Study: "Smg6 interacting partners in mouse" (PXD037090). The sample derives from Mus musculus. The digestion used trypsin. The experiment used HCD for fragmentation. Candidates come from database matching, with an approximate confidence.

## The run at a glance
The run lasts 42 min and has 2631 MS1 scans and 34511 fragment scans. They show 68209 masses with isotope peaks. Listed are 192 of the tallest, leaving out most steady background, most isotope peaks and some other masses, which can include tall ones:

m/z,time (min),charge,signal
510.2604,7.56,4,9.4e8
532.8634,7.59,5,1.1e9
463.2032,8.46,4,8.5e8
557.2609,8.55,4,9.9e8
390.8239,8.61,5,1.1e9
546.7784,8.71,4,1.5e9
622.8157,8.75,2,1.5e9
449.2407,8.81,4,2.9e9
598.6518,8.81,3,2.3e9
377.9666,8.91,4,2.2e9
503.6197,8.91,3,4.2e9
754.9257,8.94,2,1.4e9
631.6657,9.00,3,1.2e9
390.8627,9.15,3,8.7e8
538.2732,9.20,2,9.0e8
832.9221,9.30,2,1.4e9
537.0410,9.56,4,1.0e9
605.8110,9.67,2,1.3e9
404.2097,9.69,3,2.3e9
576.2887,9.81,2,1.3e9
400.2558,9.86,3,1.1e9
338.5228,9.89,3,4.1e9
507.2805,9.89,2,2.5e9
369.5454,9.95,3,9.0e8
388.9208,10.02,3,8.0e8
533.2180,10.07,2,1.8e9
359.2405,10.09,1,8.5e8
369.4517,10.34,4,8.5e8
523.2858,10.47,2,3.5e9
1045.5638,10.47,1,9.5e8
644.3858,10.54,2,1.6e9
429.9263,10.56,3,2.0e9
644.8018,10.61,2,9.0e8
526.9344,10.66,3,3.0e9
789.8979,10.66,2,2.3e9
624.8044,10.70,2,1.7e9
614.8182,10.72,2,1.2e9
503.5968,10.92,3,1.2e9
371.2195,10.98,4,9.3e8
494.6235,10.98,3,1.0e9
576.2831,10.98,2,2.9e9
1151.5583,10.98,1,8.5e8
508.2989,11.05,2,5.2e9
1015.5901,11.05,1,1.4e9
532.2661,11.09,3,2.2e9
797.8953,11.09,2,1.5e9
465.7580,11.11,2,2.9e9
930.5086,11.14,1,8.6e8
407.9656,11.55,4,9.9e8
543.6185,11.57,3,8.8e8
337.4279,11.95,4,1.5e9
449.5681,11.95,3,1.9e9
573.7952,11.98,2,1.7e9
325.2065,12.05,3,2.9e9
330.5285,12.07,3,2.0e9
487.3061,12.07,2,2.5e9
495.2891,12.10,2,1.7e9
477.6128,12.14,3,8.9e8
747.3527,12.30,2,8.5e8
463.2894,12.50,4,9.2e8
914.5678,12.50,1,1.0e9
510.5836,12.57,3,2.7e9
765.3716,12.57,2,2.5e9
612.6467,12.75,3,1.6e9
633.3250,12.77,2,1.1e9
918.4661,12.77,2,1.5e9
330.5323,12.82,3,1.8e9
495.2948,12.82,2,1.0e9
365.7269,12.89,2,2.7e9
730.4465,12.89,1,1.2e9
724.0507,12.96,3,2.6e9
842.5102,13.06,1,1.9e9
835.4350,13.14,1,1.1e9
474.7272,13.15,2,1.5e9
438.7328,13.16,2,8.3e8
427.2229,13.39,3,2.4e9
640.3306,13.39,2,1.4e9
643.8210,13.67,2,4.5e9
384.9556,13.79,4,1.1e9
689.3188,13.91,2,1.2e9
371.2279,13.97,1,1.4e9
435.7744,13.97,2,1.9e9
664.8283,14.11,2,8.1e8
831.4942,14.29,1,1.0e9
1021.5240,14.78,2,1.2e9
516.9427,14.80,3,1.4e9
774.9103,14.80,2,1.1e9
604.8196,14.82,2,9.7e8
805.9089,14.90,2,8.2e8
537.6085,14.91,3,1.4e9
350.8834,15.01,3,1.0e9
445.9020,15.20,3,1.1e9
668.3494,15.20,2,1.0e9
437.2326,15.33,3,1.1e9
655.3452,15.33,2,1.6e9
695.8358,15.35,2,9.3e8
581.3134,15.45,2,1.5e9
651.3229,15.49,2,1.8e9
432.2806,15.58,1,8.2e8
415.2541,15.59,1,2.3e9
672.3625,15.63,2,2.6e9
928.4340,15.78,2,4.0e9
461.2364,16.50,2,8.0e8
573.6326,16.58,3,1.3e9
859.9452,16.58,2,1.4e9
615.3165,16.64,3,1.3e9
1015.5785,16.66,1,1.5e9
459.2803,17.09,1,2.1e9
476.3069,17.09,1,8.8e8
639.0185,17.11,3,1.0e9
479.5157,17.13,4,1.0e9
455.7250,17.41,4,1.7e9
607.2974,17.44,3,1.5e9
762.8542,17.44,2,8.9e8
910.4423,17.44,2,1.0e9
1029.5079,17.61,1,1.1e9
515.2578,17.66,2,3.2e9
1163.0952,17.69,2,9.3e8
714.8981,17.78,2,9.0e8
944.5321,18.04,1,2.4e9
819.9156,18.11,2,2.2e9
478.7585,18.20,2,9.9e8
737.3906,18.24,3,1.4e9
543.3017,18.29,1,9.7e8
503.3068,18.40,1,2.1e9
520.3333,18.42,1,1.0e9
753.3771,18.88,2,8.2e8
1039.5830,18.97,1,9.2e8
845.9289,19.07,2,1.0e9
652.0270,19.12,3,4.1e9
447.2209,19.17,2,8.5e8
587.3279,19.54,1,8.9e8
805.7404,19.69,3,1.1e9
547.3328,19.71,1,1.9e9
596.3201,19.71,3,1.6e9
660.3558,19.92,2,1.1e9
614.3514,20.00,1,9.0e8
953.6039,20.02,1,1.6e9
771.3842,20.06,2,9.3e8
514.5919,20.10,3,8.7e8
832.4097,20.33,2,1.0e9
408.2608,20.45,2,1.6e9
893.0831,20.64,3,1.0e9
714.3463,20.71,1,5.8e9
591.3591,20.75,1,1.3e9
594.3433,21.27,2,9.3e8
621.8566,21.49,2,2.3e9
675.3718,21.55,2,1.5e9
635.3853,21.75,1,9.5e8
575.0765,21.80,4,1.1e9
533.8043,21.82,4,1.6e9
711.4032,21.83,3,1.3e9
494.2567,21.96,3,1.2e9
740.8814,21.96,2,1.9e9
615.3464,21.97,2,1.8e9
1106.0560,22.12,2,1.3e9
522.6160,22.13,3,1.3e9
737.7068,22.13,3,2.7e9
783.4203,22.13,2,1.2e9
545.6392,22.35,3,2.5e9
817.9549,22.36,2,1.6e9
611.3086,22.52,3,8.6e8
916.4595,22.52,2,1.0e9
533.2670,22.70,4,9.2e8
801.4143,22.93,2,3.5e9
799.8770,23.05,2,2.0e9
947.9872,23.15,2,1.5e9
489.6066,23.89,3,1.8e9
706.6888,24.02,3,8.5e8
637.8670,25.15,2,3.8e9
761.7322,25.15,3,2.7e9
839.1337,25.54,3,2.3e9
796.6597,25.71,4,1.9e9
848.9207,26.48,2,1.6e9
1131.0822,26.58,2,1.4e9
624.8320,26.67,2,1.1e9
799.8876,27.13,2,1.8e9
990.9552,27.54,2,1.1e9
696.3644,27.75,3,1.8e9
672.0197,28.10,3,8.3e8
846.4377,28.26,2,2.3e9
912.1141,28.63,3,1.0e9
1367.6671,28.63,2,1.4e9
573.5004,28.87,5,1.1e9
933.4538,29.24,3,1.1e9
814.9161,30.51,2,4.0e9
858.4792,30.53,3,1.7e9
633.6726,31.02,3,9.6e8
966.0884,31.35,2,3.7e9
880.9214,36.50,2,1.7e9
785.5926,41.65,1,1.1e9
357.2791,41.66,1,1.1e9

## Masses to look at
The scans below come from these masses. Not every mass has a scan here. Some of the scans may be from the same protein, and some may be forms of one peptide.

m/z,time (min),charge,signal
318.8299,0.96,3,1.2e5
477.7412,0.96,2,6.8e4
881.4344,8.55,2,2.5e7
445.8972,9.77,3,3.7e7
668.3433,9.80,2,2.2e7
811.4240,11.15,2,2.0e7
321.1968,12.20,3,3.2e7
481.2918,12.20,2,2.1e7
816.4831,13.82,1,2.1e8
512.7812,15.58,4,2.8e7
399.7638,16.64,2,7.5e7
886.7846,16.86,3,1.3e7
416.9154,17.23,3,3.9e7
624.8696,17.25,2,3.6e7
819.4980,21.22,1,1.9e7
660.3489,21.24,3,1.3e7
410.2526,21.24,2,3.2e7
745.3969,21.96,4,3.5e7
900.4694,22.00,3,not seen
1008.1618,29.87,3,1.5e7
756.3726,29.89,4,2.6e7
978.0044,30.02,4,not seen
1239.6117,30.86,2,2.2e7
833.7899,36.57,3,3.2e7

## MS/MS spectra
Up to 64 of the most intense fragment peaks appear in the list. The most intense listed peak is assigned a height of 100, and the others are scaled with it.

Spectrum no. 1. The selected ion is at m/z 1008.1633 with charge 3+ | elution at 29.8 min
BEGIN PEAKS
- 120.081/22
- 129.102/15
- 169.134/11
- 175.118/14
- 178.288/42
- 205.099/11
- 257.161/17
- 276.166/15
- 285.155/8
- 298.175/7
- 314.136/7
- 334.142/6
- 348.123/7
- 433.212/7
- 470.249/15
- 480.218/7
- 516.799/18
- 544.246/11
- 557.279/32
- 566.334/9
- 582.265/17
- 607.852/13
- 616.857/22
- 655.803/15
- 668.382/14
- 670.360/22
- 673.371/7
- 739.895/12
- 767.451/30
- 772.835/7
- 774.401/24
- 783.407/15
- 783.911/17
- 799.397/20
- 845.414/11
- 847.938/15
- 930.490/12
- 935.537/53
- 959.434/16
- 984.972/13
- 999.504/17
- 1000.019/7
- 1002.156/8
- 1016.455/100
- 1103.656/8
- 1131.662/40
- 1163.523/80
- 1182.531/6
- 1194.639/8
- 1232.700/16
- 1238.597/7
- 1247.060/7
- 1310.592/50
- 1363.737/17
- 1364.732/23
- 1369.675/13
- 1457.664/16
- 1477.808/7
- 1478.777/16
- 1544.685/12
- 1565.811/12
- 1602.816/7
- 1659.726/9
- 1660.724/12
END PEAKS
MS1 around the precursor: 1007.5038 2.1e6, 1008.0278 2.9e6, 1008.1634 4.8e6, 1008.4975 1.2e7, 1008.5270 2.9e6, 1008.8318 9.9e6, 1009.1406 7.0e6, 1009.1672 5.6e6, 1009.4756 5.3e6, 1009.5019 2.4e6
Fragment matches: [(120.081, "immonium F"), (175.118, "y1"), (205.099, "internal FG"), (257.161, "a4"), (276.166, "y2"), (285.155, "b4"), (298.175, "internal PVT"), (348.123, "internal TMD"), (470.249, "y4"), (480.218, "y8²⁺"), (516.799, "b12²⁺"), (544.246, "internal PVTMD"), (557.279, "y5"), (566.334, "b13²⁺"), (582.265, "y10²⁺"), (607.852, "b14-H2O²⁺"), (616.857, "b14²⁺"), (655.803, "y11²⁺"), (668.382, "b8"), (670.360, "y6"), (673.371, "b15-H2O²⁺"), (739.895, "b16²⁺"), (767.451, "b9"), (774.401, "b17-H2O²⁺"), (783.407, "b17²⁺"), (783.911, "b17²⁺+i"), (799.397, "y7"), (847.938, "b18-H2O²⁺"), (935.537, "b11"), (959.434, "y8"), (1002.156, "precursor-H2O³⁺"), (1016.455, "y9"), (1131.662, "b13"), (1163.523, "y10"), (1232.700, "b14"), (1310.592, "y11"), (1363.737, "b15"), (1364.732, "b15+i"), (1369.675, "y25²⁺"), (1457.664, "y12"), (1478.777, "b16"), (1544.685, "y13"), (1565.811, "b17"), (1659.726, "y14"), (1660.724, "y14+i")]
Best hit: AGGVGGLRVPAPVTMDSFFFGC[Carbamidomethyl]ELSGHTR
Reliability: 99%

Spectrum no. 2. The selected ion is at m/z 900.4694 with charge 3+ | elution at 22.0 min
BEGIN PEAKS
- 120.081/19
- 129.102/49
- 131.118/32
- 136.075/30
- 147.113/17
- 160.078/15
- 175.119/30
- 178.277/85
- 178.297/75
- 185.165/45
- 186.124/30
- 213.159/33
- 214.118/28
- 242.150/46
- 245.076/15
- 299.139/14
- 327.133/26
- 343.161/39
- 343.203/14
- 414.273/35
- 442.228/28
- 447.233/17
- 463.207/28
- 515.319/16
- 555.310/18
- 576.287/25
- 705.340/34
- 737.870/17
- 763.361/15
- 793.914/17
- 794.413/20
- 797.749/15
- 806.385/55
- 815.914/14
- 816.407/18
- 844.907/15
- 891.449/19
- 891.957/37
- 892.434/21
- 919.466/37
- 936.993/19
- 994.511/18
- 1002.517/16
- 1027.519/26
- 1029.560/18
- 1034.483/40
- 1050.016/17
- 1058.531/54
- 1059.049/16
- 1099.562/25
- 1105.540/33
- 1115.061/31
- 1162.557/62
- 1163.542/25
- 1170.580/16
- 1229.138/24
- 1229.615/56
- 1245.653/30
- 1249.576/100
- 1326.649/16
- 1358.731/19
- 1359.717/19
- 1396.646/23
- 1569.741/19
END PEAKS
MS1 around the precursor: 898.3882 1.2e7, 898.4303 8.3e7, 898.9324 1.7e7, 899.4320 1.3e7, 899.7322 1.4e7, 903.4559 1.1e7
Fragment matches: [(129.102, "y1-H2O"), (136.075, "immonium Y"), (147.113, "y1"), (242.150, "b2"), (447.233, "y3"), (815.914, "y14²⁺"), (1050.016, "y18-NH3²⁺"), (1115.061, "y19²⁺"), (1170.580, "y20-NH3²⁺"), (1229.615, "y21²⁺")]
Best hit: LQTQLN[Deamidated]ELQAQLSQKEQAAEHYK
Reliability: 15%
Competing matches: LQTQLNELQ[Deamidated]AQLSQKEQAAEHYK [15%]; LQTQLNELQAQLSQ[Deamidated]KEQAAEHYK [10%]; LQTQLNELQAQ[Deamidated]LSQKEQAAEHYK [10%]; other [50%]

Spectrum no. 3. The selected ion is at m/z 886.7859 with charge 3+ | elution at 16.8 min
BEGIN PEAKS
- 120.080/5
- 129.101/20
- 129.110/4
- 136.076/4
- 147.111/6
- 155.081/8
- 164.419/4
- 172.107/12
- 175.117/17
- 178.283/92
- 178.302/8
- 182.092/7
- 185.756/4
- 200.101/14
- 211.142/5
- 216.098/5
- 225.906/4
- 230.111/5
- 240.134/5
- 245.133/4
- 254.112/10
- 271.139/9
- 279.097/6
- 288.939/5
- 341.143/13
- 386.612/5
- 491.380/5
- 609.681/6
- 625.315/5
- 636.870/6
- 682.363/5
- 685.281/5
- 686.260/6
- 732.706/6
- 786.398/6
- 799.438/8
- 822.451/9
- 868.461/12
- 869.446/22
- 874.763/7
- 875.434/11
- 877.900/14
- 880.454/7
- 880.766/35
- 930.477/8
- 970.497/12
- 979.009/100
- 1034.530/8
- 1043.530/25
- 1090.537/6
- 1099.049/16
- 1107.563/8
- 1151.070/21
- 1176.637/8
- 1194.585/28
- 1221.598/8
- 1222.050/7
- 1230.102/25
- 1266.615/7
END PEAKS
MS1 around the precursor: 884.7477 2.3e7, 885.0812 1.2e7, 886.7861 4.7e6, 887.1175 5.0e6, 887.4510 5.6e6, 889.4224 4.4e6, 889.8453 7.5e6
Fragment matches: [(172.107, "a2"), (175.117, "y1"), (182.092, "b2-H2O"), (200.101, "b2"), (216.098, "internal SQ"), (230.111, "internal AAS"), (254.112, "b3-NH3"), (271.139, "b3"), (341.143, "b4-NH3"), (636.870, "y11²⁺"), (685.281, "b7-NH3"), (822.451, "y14²⁺"), (880.766, "precursor-H2O³⁺"), (930.477, "y16²⁺"), (970.497, "y17-NH3²⁺"), (979.009, "y17²⁺"), (1034.530, "y18-H2O²⁺"), (1043.530, "y18²⁺"), (1099.049, "y19-NH3²⁺"), (1107.563, "y19²⁺"), (1151.070, "y20²⁺"), (1194.585, "y21²⁺"), (1221.598, "y22-NH3²⁺"), (1230.102, "y22²⁺")]
Best hit: QAASSQEPSELEELRGKNESLTVR
Reliability: 90%

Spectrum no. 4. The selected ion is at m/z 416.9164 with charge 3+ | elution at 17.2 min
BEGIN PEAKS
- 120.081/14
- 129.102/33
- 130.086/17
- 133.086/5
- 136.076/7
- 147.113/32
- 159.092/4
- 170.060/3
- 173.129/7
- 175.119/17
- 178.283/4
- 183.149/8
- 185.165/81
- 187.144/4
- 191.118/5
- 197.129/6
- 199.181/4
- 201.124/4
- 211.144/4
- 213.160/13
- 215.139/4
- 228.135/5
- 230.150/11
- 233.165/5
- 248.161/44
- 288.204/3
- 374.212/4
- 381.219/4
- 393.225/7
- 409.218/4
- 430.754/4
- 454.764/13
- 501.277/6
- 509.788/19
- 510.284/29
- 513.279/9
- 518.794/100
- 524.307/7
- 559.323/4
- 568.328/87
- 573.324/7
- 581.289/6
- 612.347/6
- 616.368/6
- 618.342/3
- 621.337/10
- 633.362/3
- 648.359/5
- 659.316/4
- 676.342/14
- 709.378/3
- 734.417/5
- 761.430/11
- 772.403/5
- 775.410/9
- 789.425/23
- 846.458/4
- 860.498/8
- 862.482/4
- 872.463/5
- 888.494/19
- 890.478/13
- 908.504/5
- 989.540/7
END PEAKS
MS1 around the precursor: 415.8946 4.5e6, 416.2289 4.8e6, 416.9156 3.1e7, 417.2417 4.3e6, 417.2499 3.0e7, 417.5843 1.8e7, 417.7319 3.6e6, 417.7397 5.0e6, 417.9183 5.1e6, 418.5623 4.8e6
Fragment matches: [(129.102, "y1-H2O"), (130.086, "y1-NH3"), (136.076, "immonium Y"), (147.113, "y1"), (185.165, "a2"), (187.144, "internal IT-CO"), (197.129, "internal IT-H2O"), (213.160, "b2"), (215.139, "internal IT"), (228.135, "internal VQ"), (230.150, "y2-H2O"), (248.161, "y2"), (454.764, "y7²⁺"), (509.788, "y8-H2O²⁺"), (510.284, "y8-NH3²⁺"), (513.279, "internal QIRD"), (518.794, "y8²⁺"), (524.307, "y4"), (559.323, "y9-H2O²⁺"), (568.328, "y9²⁺"), (860.498, "a7"), (888.494, "b7")]
Best hit: LVQIRDYITK
Reliability: 99%

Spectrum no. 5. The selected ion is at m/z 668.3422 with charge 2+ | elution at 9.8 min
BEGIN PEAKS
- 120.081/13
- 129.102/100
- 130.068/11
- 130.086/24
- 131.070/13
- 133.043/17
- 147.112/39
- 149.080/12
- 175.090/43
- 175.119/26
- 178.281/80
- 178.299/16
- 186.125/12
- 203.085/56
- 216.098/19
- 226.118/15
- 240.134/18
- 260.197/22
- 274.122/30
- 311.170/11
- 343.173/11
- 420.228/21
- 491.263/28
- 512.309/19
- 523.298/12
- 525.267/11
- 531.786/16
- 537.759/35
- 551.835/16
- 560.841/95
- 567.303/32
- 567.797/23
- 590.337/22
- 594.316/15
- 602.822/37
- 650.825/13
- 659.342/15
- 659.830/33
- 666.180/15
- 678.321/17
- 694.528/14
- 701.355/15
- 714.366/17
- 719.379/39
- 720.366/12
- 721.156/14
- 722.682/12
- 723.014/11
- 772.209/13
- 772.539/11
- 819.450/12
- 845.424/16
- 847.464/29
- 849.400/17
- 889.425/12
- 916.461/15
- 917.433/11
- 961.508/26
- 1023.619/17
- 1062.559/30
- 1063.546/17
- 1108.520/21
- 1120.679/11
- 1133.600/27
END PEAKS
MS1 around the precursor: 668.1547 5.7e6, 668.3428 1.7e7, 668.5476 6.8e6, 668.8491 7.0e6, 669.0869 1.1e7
Fragment matches: [(129.102, "y1-H2O"), (130.086, "y1-NH3"), (133.043, "immonium C(cam)"), (147.112, "y1"), (175.090, "a2"), (203.085, "b2"), (216.098, "internal TN"), (260.197, "y2"), (274.122, "b3"), (420.228, "y3"), (491.263, "y4"), (531.786, "y9²⁺"), (567.303, "y10²⁺"), (590.337, "y5"), (594.316, "y11-NH3²⁺"), (602.822, "y11²⁺"), (659.342, "precursor-H2O²⁺"), (659.830, "precursor-NH3²⁺"), (701.355, "y6-H2O"), (719.379, "y6"), (845.424, "b8"), (847.464, "y7"), (916.461, "b9"), (961.508, "y8"), (1062.559, "y9"), (1133.600, "y10")]
Best hit: MAATNKEVAC[Carbamidomethyl]LK
Reliability: 99%

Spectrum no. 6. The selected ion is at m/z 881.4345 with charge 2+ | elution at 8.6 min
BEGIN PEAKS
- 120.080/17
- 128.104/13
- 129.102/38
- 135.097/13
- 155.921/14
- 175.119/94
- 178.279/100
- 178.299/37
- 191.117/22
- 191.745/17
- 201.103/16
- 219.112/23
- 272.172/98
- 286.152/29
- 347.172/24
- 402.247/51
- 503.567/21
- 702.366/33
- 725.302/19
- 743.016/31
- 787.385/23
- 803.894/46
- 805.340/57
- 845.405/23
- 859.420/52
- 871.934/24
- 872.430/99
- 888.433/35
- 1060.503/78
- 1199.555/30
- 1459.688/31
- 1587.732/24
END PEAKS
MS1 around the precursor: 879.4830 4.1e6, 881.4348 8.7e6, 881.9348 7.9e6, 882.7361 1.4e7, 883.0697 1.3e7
Fragment matches: [(120.080, "immonium F"), (175.119, "y1"), (191.117, "a2"), (201.103, "b2-H2O"), (219.112, "b2"), (286.152, "y2-NH3"), (347.172, "b3"), (402.247, "y3"), (702.366, "b6"), (872.430, "precursor-H2O²⁺"), (888.433, "b8"), (1060.503, "y9"), (1199.555, "y10-NH3"), (1459.688, "b13"), (1587.732, "b14")]
Best hit: AFQAQRGESQQEVQR
Reliability: 99%

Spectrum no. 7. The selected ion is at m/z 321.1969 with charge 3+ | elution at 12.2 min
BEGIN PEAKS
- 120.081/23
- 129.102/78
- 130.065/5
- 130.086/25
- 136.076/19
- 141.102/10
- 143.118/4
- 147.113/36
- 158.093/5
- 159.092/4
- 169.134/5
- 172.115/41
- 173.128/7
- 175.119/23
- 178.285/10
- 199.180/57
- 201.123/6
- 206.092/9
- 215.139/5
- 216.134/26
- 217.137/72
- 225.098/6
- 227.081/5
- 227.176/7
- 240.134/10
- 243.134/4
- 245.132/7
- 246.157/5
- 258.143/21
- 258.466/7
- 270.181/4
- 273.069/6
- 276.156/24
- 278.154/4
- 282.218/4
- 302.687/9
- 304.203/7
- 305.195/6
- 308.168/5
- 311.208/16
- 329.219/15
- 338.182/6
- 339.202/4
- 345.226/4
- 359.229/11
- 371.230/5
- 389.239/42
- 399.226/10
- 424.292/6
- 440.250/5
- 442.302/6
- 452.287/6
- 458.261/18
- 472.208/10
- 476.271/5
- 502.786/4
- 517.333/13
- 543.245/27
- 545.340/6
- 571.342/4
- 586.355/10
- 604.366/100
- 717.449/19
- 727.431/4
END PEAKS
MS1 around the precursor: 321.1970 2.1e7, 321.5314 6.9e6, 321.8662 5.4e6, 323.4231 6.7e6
Fragment matches: [(129.102, "y1-H2O"), (130.086, "y1-NH3"), (147.113, "y1"), (173.128, "internal IS-CO"), (199.180, "internal LI-CO"), (201.123, "internal IS"), (215.139, "internal LE-CO"), (216.134, "internal SK"), (217.137, "a2"), (227.176, "internal LI"), (243.134, "internal LE"), (245.132, "b2"), (258.143, "y2-H2O"), (276.156, "y2"), (302.687, "y5²⁺"), (311.208, "internal ISK-H2O"), (329.219, "internal ISK"), (359.229, "y6²⁺"), (371.230, "y3-H2O"), (389.239, "y3"), (442.302, "internal LISK"), (458.261, "internal SKLE"), (517.333, "y4"), (586.355, "y5-H2O"), (604.366, "y5"), (717.449, "y6")]
Best hit: MLISKLEK
Reliability: 99%

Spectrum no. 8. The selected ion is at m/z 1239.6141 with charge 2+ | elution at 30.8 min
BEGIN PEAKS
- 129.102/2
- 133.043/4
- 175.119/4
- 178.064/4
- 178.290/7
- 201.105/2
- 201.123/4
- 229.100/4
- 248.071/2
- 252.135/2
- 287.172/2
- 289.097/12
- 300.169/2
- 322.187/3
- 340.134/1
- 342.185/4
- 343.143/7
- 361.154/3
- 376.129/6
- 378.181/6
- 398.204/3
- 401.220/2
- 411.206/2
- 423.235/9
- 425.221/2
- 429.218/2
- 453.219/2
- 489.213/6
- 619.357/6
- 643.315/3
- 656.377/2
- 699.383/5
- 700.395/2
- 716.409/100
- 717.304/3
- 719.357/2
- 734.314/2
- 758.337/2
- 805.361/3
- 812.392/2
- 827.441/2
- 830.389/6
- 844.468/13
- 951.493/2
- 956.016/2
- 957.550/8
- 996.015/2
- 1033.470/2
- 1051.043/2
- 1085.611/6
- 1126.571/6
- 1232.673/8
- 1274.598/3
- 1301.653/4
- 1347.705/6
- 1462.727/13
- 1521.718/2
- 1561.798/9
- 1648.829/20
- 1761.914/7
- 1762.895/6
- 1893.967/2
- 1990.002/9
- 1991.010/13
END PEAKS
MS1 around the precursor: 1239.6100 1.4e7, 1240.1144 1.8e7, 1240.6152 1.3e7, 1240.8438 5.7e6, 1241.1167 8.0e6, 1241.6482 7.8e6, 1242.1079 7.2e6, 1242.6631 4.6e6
Fragment matches: [(133.043, "immonium C(cam)"), (175.119, "y1"), (201.105, "internal PM-CO"), (201.123, "b2"), (229.100, "internal PM"), (248.071, "internal SC[Carbamidomethyl]"), (289.097, "internal C[Carbamidomethyl]Q"), (322.187, "y2"), (342.185, "internal PML"), (343.143, "b3-H2O"), (361.154, "b3"), (376.129, "internal SC[Carbamidomethyl]Q"), (423.235, "y3"), (429.218, "internal PMLS"), (489.213, "b4"), (619.357, "y5"), (643.315, "internal PMLSVD"), (699.383, "y6-NH3"), (716.409, "y6"), (717.304, "b6"), (827.441, "y7-NH3"), (830.389, "b7"), (844.468, "y7"), (957.550, "y8"), (1085.611, "y9"), (1232.673, "y10"), (1347.705, "y11"), (1462.727, "y12"), (1561.798, "y13"), (1648.829, "y14"), (1761.914, "y15"), (1990.002, "y17"), (1991.010, "y17+i")]
Best hit: LSC[Carbamidomethyl]QPMLSVDDFQLQPPVTFR
Reliability: 99%

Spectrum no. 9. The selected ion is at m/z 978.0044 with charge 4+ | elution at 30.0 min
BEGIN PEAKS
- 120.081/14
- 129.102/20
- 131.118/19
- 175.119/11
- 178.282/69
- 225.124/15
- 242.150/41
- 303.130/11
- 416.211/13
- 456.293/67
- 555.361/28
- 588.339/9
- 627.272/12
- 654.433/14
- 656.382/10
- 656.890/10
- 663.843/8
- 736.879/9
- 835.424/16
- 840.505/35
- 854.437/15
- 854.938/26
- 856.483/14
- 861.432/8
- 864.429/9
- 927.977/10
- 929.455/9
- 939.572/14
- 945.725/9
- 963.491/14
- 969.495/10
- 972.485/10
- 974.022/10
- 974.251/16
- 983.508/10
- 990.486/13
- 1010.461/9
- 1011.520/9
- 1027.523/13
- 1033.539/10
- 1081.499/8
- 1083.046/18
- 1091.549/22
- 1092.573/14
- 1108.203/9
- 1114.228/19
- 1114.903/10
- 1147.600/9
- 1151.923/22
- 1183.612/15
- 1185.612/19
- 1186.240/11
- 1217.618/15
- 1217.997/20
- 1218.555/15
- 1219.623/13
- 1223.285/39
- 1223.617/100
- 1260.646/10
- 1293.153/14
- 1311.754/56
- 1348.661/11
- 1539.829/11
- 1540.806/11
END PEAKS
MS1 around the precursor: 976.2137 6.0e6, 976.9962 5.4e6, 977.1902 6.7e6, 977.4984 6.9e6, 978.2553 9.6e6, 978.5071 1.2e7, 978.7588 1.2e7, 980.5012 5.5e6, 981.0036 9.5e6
Fragment matches: [(120.081, "immonium F"), (129.102, "y1-H2O"), (225.124, "b2-NH3"), (242.150, "b2"), (416.211, "internal KEGT"), (588.339, "y5"), (736.879, "b12²⁺"), (835.424, "y15²⁺"), (861.432, "y8"), (990.486, "y9"), (1027.523, "y19²⁺"), (1083.046, "y20-NH3²⁺"), (1091.549, "y20²⁺"), (1183.612, "y22²⁺"), (1223.285, "y33³⁺"), (1223.617, "y33³⁺+i"), (1348.661, "y12")]
Best hit: LQNTLNEQRVEFAALQEALAHALTEKEGTDQELAK
Reliability: 90%

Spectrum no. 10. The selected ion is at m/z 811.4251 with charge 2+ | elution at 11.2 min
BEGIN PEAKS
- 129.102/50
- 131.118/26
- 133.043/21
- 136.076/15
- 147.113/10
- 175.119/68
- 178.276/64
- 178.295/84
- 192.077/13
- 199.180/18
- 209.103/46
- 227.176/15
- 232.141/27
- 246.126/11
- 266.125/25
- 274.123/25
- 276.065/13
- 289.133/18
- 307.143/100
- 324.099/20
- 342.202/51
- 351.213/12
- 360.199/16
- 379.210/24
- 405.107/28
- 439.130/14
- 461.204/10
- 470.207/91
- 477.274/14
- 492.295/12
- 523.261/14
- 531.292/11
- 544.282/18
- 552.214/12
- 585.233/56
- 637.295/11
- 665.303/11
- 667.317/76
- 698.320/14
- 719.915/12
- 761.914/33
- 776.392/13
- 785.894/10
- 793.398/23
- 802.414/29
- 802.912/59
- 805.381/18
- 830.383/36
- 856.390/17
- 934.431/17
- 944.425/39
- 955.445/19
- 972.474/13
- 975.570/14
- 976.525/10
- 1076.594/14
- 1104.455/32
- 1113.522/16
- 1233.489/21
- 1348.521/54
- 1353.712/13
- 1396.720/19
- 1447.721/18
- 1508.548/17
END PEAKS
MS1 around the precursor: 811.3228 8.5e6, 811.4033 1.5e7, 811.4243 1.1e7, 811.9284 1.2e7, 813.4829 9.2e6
Fragment matches: [(175.119, "y1"), (209.103, "b2"), (266.125, "b3"), (351.213, "a4"), (379.210, "b4"), (492.295, "b5"), (531.292, "y5"), (802.414, "precursor-H2O²⁺"), (802.912, "precursor-NH3²⁺"), (1113.522, "y10-NH3"), (1396.720, "y13-NH3"), (1447.721, "b14")]
Best hit: AHGLLAEENRGLGER
Reliability: 90%
Probable co-eluting peptide: IC[Carbamidomethyl]DEC[Carbamidomethyl]NYGSYQGR/2 at m/z 811.32, with y2 232.141, b2 274.123, y3 360.199, y4 523.261, y6 667.317, y7 830.383, y8 944.425, y9 1104.455, y10 1233.489, y11 1348.521, y12 1508.548

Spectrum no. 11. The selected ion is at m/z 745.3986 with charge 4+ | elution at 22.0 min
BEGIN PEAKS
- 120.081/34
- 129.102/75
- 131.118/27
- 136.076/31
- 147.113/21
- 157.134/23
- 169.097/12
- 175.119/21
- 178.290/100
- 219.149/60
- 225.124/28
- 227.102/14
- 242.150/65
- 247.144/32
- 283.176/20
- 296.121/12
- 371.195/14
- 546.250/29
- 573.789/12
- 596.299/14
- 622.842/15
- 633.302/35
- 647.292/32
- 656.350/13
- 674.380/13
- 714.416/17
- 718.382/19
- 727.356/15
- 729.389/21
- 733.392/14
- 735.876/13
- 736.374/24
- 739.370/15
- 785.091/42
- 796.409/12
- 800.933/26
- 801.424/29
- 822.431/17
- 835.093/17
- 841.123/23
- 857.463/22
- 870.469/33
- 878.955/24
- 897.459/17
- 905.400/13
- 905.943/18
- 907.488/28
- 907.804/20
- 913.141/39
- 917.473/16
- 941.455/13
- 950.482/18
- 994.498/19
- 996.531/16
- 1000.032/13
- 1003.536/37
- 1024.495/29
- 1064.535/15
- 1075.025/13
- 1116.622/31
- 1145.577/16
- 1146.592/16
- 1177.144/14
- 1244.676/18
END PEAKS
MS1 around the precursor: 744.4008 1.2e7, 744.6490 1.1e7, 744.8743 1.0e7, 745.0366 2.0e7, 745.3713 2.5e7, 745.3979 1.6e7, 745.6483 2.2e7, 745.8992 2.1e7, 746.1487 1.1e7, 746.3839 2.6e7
Fragment matches: [(129.102, "y1-H2O"), (147.113, "y1"), (225.124, "b2-NH3"), (242.150, "b2"), (371.195, "b3"), (622.842, "y11²⁺"), (674.380, "y6"), (718.382, "b14²⁺"), (785.091, "y22³⁺"), (800.933, "y15²⁺"), (841.123, "y24³⁺"), (857.463, "y16²⁺"), (897.459, "b25³⁺"), (913.141, "y26³⁺"), (1000.032, "y19²⁺"), (1003.536, "y9"), (1116.622, "y10"), (1177.144, "y22²⁺"), (1244.676, "y11")]
Best hit: LQESPAPEKGEVLGDALQLDTLKQEAAK
Reliability: 99%

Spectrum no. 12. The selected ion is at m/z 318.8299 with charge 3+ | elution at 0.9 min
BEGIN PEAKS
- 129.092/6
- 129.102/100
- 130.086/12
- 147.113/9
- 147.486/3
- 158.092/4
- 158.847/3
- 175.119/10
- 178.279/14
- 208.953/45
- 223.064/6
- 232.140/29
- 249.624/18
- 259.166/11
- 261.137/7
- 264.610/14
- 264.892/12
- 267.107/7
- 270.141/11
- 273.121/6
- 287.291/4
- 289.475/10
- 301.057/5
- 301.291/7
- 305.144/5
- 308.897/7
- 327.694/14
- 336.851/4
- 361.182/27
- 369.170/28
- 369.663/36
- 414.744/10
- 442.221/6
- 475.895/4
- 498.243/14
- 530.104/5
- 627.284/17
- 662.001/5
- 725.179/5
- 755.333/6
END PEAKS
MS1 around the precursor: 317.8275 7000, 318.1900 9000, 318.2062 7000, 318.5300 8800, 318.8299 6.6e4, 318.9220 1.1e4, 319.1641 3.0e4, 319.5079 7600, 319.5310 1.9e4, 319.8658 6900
Fragment matches: [(158.092, "y1-NH3"), (175.119, "y1"), (232.140, "y2"), (249.624, "y4²⁺"), (305.144, "y5-H2O²⁺"), (361.182, "y3"), (369.170, "y6-H2O²⁺"), (369.663, "y6-NH3²⁺"), (442.221, "y7²⁺"), (498.243, "y4"), (627.284, "y5")]
Best hit: AKQEHEGR
Reliability: 99%

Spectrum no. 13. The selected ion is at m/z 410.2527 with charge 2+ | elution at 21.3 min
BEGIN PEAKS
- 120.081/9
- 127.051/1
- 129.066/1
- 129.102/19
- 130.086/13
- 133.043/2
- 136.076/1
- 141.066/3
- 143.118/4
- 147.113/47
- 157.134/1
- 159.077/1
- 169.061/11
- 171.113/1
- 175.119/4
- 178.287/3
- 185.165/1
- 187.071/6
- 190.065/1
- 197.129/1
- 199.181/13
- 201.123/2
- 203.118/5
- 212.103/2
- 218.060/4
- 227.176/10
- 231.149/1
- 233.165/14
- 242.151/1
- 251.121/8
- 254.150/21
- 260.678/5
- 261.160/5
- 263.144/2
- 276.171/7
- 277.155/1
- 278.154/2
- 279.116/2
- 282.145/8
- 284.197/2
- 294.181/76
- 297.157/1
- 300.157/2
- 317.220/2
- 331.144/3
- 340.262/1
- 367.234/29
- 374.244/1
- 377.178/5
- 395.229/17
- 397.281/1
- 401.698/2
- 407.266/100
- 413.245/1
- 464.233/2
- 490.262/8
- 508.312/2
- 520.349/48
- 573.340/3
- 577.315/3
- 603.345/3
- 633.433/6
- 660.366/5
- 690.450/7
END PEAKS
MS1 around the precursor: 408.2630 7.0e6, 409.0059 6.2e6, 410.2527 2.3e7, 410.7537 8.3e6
Fragment matches: [(120.081, "immonium F"), (129.102, "y1-H2O"), (130.086, "y1-NH3"), (143.118, "internal GI-CO"), (147.113, "y1"), (159.077, "a2"), (169.061, "b2-H2O"), (171.113, "internal GI"), (187.071, "b2"), (199.181, "internal II-CO"), (227.176, "internal II"), (233.165, "internal LF-CO"), (260.678, "y4²⁺"), (261.160, "internal LF"), (276.171, "y2-H2O"), (277.155, "y2-NH3"), (282.145, "b3-H2O"), (284.197, "internal GII"), (294.181, "y2"), (300.157, "b3"), (317.220, "y5²⁺"), (340.262, "internal IIL"), (374.244, "internal ILF"), (395.229, "b4-H2O"), (397.281, "internal GIIL"), (407.266, "y3"), (508.312, "b5-H2O"), (520.349, "y4"), (633.433, "y5"), (690.450, "y6")]
Best hit: EGIILFK
Reliability: 99%

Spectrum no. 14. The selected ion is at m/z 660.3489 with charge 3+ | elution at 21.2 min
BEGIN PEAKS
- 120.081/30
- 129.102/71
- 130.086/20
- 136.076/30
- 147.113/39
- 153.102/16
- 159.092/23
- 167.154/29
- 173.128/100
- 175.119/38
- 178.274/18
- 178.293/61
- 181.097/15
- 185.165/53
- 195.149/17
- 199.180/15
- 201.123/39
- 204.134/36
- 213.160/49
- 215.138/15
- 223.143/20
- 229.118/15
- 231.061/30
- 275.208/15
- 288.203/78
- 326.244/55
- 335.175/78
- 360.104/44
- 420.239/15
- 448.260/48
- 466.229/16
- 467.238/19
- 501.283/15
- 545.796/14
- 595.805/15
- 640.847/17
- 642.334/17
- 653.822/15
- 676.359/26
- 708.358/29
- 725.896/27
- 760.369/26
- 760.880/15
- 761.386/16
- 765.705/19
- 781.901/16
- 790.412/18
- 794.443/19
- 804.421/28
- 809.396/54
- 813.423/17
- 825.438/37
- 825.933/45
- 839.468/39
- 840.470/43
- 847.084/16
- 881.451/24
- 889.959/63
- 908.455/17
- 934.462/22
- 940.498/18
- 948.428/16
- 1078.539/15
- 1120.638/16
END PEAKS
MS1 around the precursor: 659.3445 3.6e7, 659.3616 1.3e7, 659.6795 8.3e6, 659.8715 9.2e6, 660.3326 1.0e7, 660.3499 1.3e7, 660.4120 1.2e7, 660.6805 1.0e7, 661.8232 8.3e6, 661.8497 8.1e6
Fragment matches: [(129.102, "y1-H2O"), (130.086, "y1-NH3"), (147.113, "y1"), (173.128, "a2"), (201.123, "b2"), (204.134, "y2"), (676.359, "y12²⁺"), (725.896, "y13²⁺"), (825.438, "y15²⁺"), (825.933, "y15²⁺+i"), (881.451, "y16-NH3²⁺"), (889.959, "y16²⁺"), (908.455, "b17-NH3²⁺")]
Best hit: SLEAQVAHADQQLRDLGK
Reliability: 90%

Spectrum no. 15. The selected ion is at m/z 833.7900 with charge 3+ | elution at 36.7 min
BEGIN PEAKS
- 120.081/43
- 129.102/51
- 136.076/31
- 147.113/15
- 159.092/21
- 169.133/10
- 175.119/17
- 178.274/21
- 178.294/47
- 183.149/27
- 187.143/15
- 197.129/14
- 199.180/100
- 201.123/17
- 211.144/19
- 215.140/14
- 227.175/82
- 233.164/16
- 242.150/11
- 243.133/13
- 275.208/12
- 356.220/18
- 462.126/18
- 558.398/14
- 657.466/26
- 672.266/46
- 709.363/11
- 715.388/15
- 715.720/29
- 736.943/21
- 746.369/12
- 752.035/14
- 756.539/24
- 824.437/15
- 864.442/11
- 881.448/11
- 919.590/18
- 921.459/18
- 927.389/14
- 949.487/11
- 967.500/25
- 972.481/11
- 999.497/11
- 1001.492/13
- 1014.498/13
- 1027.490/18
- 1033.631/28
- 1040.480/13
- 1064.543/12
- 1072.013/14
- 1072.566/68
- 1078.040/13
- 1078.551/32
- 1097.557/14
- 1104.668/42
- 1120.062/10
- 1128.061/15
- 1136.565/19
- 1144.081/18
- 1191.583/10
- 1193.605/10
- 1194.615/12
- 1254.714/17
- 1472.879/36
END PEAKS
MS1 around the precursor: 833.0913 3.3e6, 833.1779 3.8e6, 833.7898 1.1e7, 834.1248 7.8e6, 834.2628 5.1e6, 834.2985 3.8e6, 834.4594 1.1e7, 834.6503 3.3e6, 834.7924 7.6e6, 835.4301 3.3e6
Fragment matches: [(129.102, "y1-H2O"), (136.076, "immonium Y"), (147.113, "y1"), (183.149, "internal PI-CO"), (199.180, "a2"), (211.144, "internal PI"), (215.140, "internal LE-CO"), (227.175, "b2"), (243.133, "internal LE"), (275.208, "y2"), (356.220, "b3"), (462.126, "internal C[Carbamidomethyl]DAD"), (558.398, "y5"), (657.466, "y6"), (672.266, "internal PIC[Carbamidomethyl]DAD"), (715.388, "y20³⁺"), (715.720, "y20³⁺+i"), (736.943, "y14²⁺"), (756.539, "y7"), (919.590, "y8"), (967.500, "y18²⁺"), (1027.490, "b9"), (1033.631, "y9"), (1072.566, "y20²⁺"), (1104.668, "y10"), (1472.879, "y14")]
Best hit: LLEPIC[Carbamidomethyl]DADPSALANYVVALVKK
Reliability: 99%

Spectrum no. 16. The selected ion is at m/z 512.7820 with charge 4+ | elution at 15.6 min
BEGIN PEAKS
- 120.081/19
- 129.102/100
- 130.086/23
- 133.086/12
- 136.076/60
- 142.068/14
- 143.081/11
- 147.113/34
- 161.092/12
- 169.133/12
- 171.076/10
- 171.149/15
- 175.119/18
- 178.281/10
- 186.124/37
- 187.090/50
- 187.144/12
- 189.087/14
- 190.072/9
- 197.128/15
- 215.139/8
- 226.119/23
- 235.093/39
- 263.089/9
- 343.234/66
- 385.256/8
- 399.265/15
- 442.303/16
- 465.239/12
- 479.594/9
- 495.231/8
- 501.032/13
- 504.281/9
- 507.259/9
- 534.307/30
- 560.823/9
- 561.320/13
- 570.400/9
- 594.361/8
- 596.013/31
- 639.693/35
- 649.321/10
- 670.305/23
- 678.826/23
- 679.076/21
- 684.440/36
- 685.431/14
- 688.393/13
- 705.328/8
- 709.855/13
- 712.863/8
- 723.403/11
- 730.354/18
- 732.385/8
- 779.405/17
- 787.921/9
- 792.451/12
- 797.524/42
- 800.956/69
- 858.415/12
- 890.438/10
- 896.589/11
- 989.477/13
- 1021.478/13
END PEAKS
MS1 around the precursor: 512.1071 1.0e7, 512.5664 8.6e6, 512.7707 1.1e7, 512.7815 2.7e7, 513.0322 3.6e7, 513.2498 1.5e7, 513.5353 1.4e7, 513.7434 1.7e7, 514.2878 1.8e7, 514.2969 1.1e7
Fragment matches: [(129.102, "y1-H2O"), (130.086, "y1-NH3"), (136.076, "immonium Y"), (147.113, "y1"), (161.092, "internal TS-CO"), (169.133, "internal VP-CO"), (171.076, "internal TS-H2O"), (186.124, "internal GK"), (189.087, "internal TS"), (197.128, "internal VP"), (226.119, "internal PQ"), (235.093, "a2"), (263.089, "b2"), (343.234, "y3"), (399.265, "y7²⁺"), (442.303, "y4"), (495.231, "b10²⁺"), (534.307, "y15³⁺"), (570.400, "y5"), (594.361, "y11²⁺"), (596.013, "y17³⁺"), (639.693, "y18³⁺"), (684.440, "y6"), (797.524, "y7"), (800.956, "y15²⁺"), (896.589, "y8")]
Best hit: MMGKPQTSGAYVLNKVPVK
Reliability: 99%

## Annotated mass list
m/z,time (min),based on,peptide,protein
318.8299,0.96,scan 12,AKQEHEGR,Ssb
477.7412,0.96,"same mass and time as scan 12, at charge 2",AKQEHEGR,Ssb
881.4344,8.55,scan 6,AFQAQRGESQQEVQR,Numa1
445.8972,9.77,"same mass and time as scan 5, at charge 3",MAATNKEVAC[Carbamidomethyl]LK,Numa1
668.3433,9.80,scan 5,MAATNKEVAC[Carbamidomethyl]LK,Numa1
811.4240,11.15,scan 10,AHGLLAEENRGLGER,Numa1
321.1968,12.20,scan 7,MLISKLEK,Rbm27 (or a close relative)
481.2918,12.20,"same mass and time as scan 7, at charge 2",MLISKLEK,Rbm27 (or a close relative)
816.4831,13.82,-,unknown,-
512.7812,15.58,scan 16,MMGKPQTSGAYVLNKVPVK,Rbm27
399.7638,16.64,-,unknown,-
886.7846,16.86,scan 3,QAASSQEPSELEELRGKNESLTVR,Numa1
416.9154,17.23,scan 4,LVQIRDYITK,Pcm1
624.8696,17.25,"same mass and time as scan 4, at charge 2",LVQIRDYITK,Pcm1
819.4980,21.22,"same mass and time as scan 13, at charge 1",EGIILFK,Ssb
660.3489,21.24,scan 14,SLEAQVAHADQQLRDLGK,Numa1
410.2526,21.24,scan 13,EGIILFK,Ssb
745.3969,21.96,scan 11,LQESPAPEKGEVLGDALQLDTLKQEAAK,Numa1
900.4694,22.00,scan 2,LQTQLN[Deamidated]ELQAQLSQKEQAAEHYK (only a guess),"Numa1, if the peptide is right"
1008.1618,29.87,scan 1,AGGVGGLRVPAPVTMDSFFFGC[Carbamidomethyl]ELSGHTR,Npm3
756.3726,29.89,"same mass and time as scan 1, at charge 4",AGGVGGLRVPAPVTMDSFFFGC[Carbamidomethyl]ELSGHTR,Npm3
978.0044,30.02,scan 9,LQNTLNEQRVEFAALQEALAHALTEKEGTDQELAK,Numa1
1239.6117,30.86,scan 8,LSC[Carbamidomethyl]QPMLSVDDFQLQPPVTFR,Npm3
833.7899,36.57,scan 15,LLEPIC[Carbamidomethyl]DADPSALANYVVALVKK,Rbm27

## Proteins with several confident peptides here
- Scans 1 and 8: 2 peptides of Nucleoplasmin-3 (Npm3, Q9CPP0). These scans cover residues 20-48 and 103-123 of its 175 residues.
- Scans 3, 5, 6, 9, 10, 11 and 14: 7 peptides of Nuclear mitotic apparatus protein 1 (Numa1, E9Q7G0). These scans cover residues 266-289, 395-422, 896-907, 1021-1055, 1439-1453, 1556-1570 and 1664-1681 of its 2094 residues. Scan 2 may belong here too.
- Scans 7, 15 and 16: 3 peptides of RNA-binding protein 27 (Rbm27, Q5SFM8). These scans cover residues 16-38, 731-749 and 844-851 of its 1060 residues. 1 of the peptides could also come from a close relative.
- Scans 12 and 13: 2 peptides of Lupus La protein homolog (Ssb, P32067). These scans cover residues 207-214 and 269-275 of its 415 residues.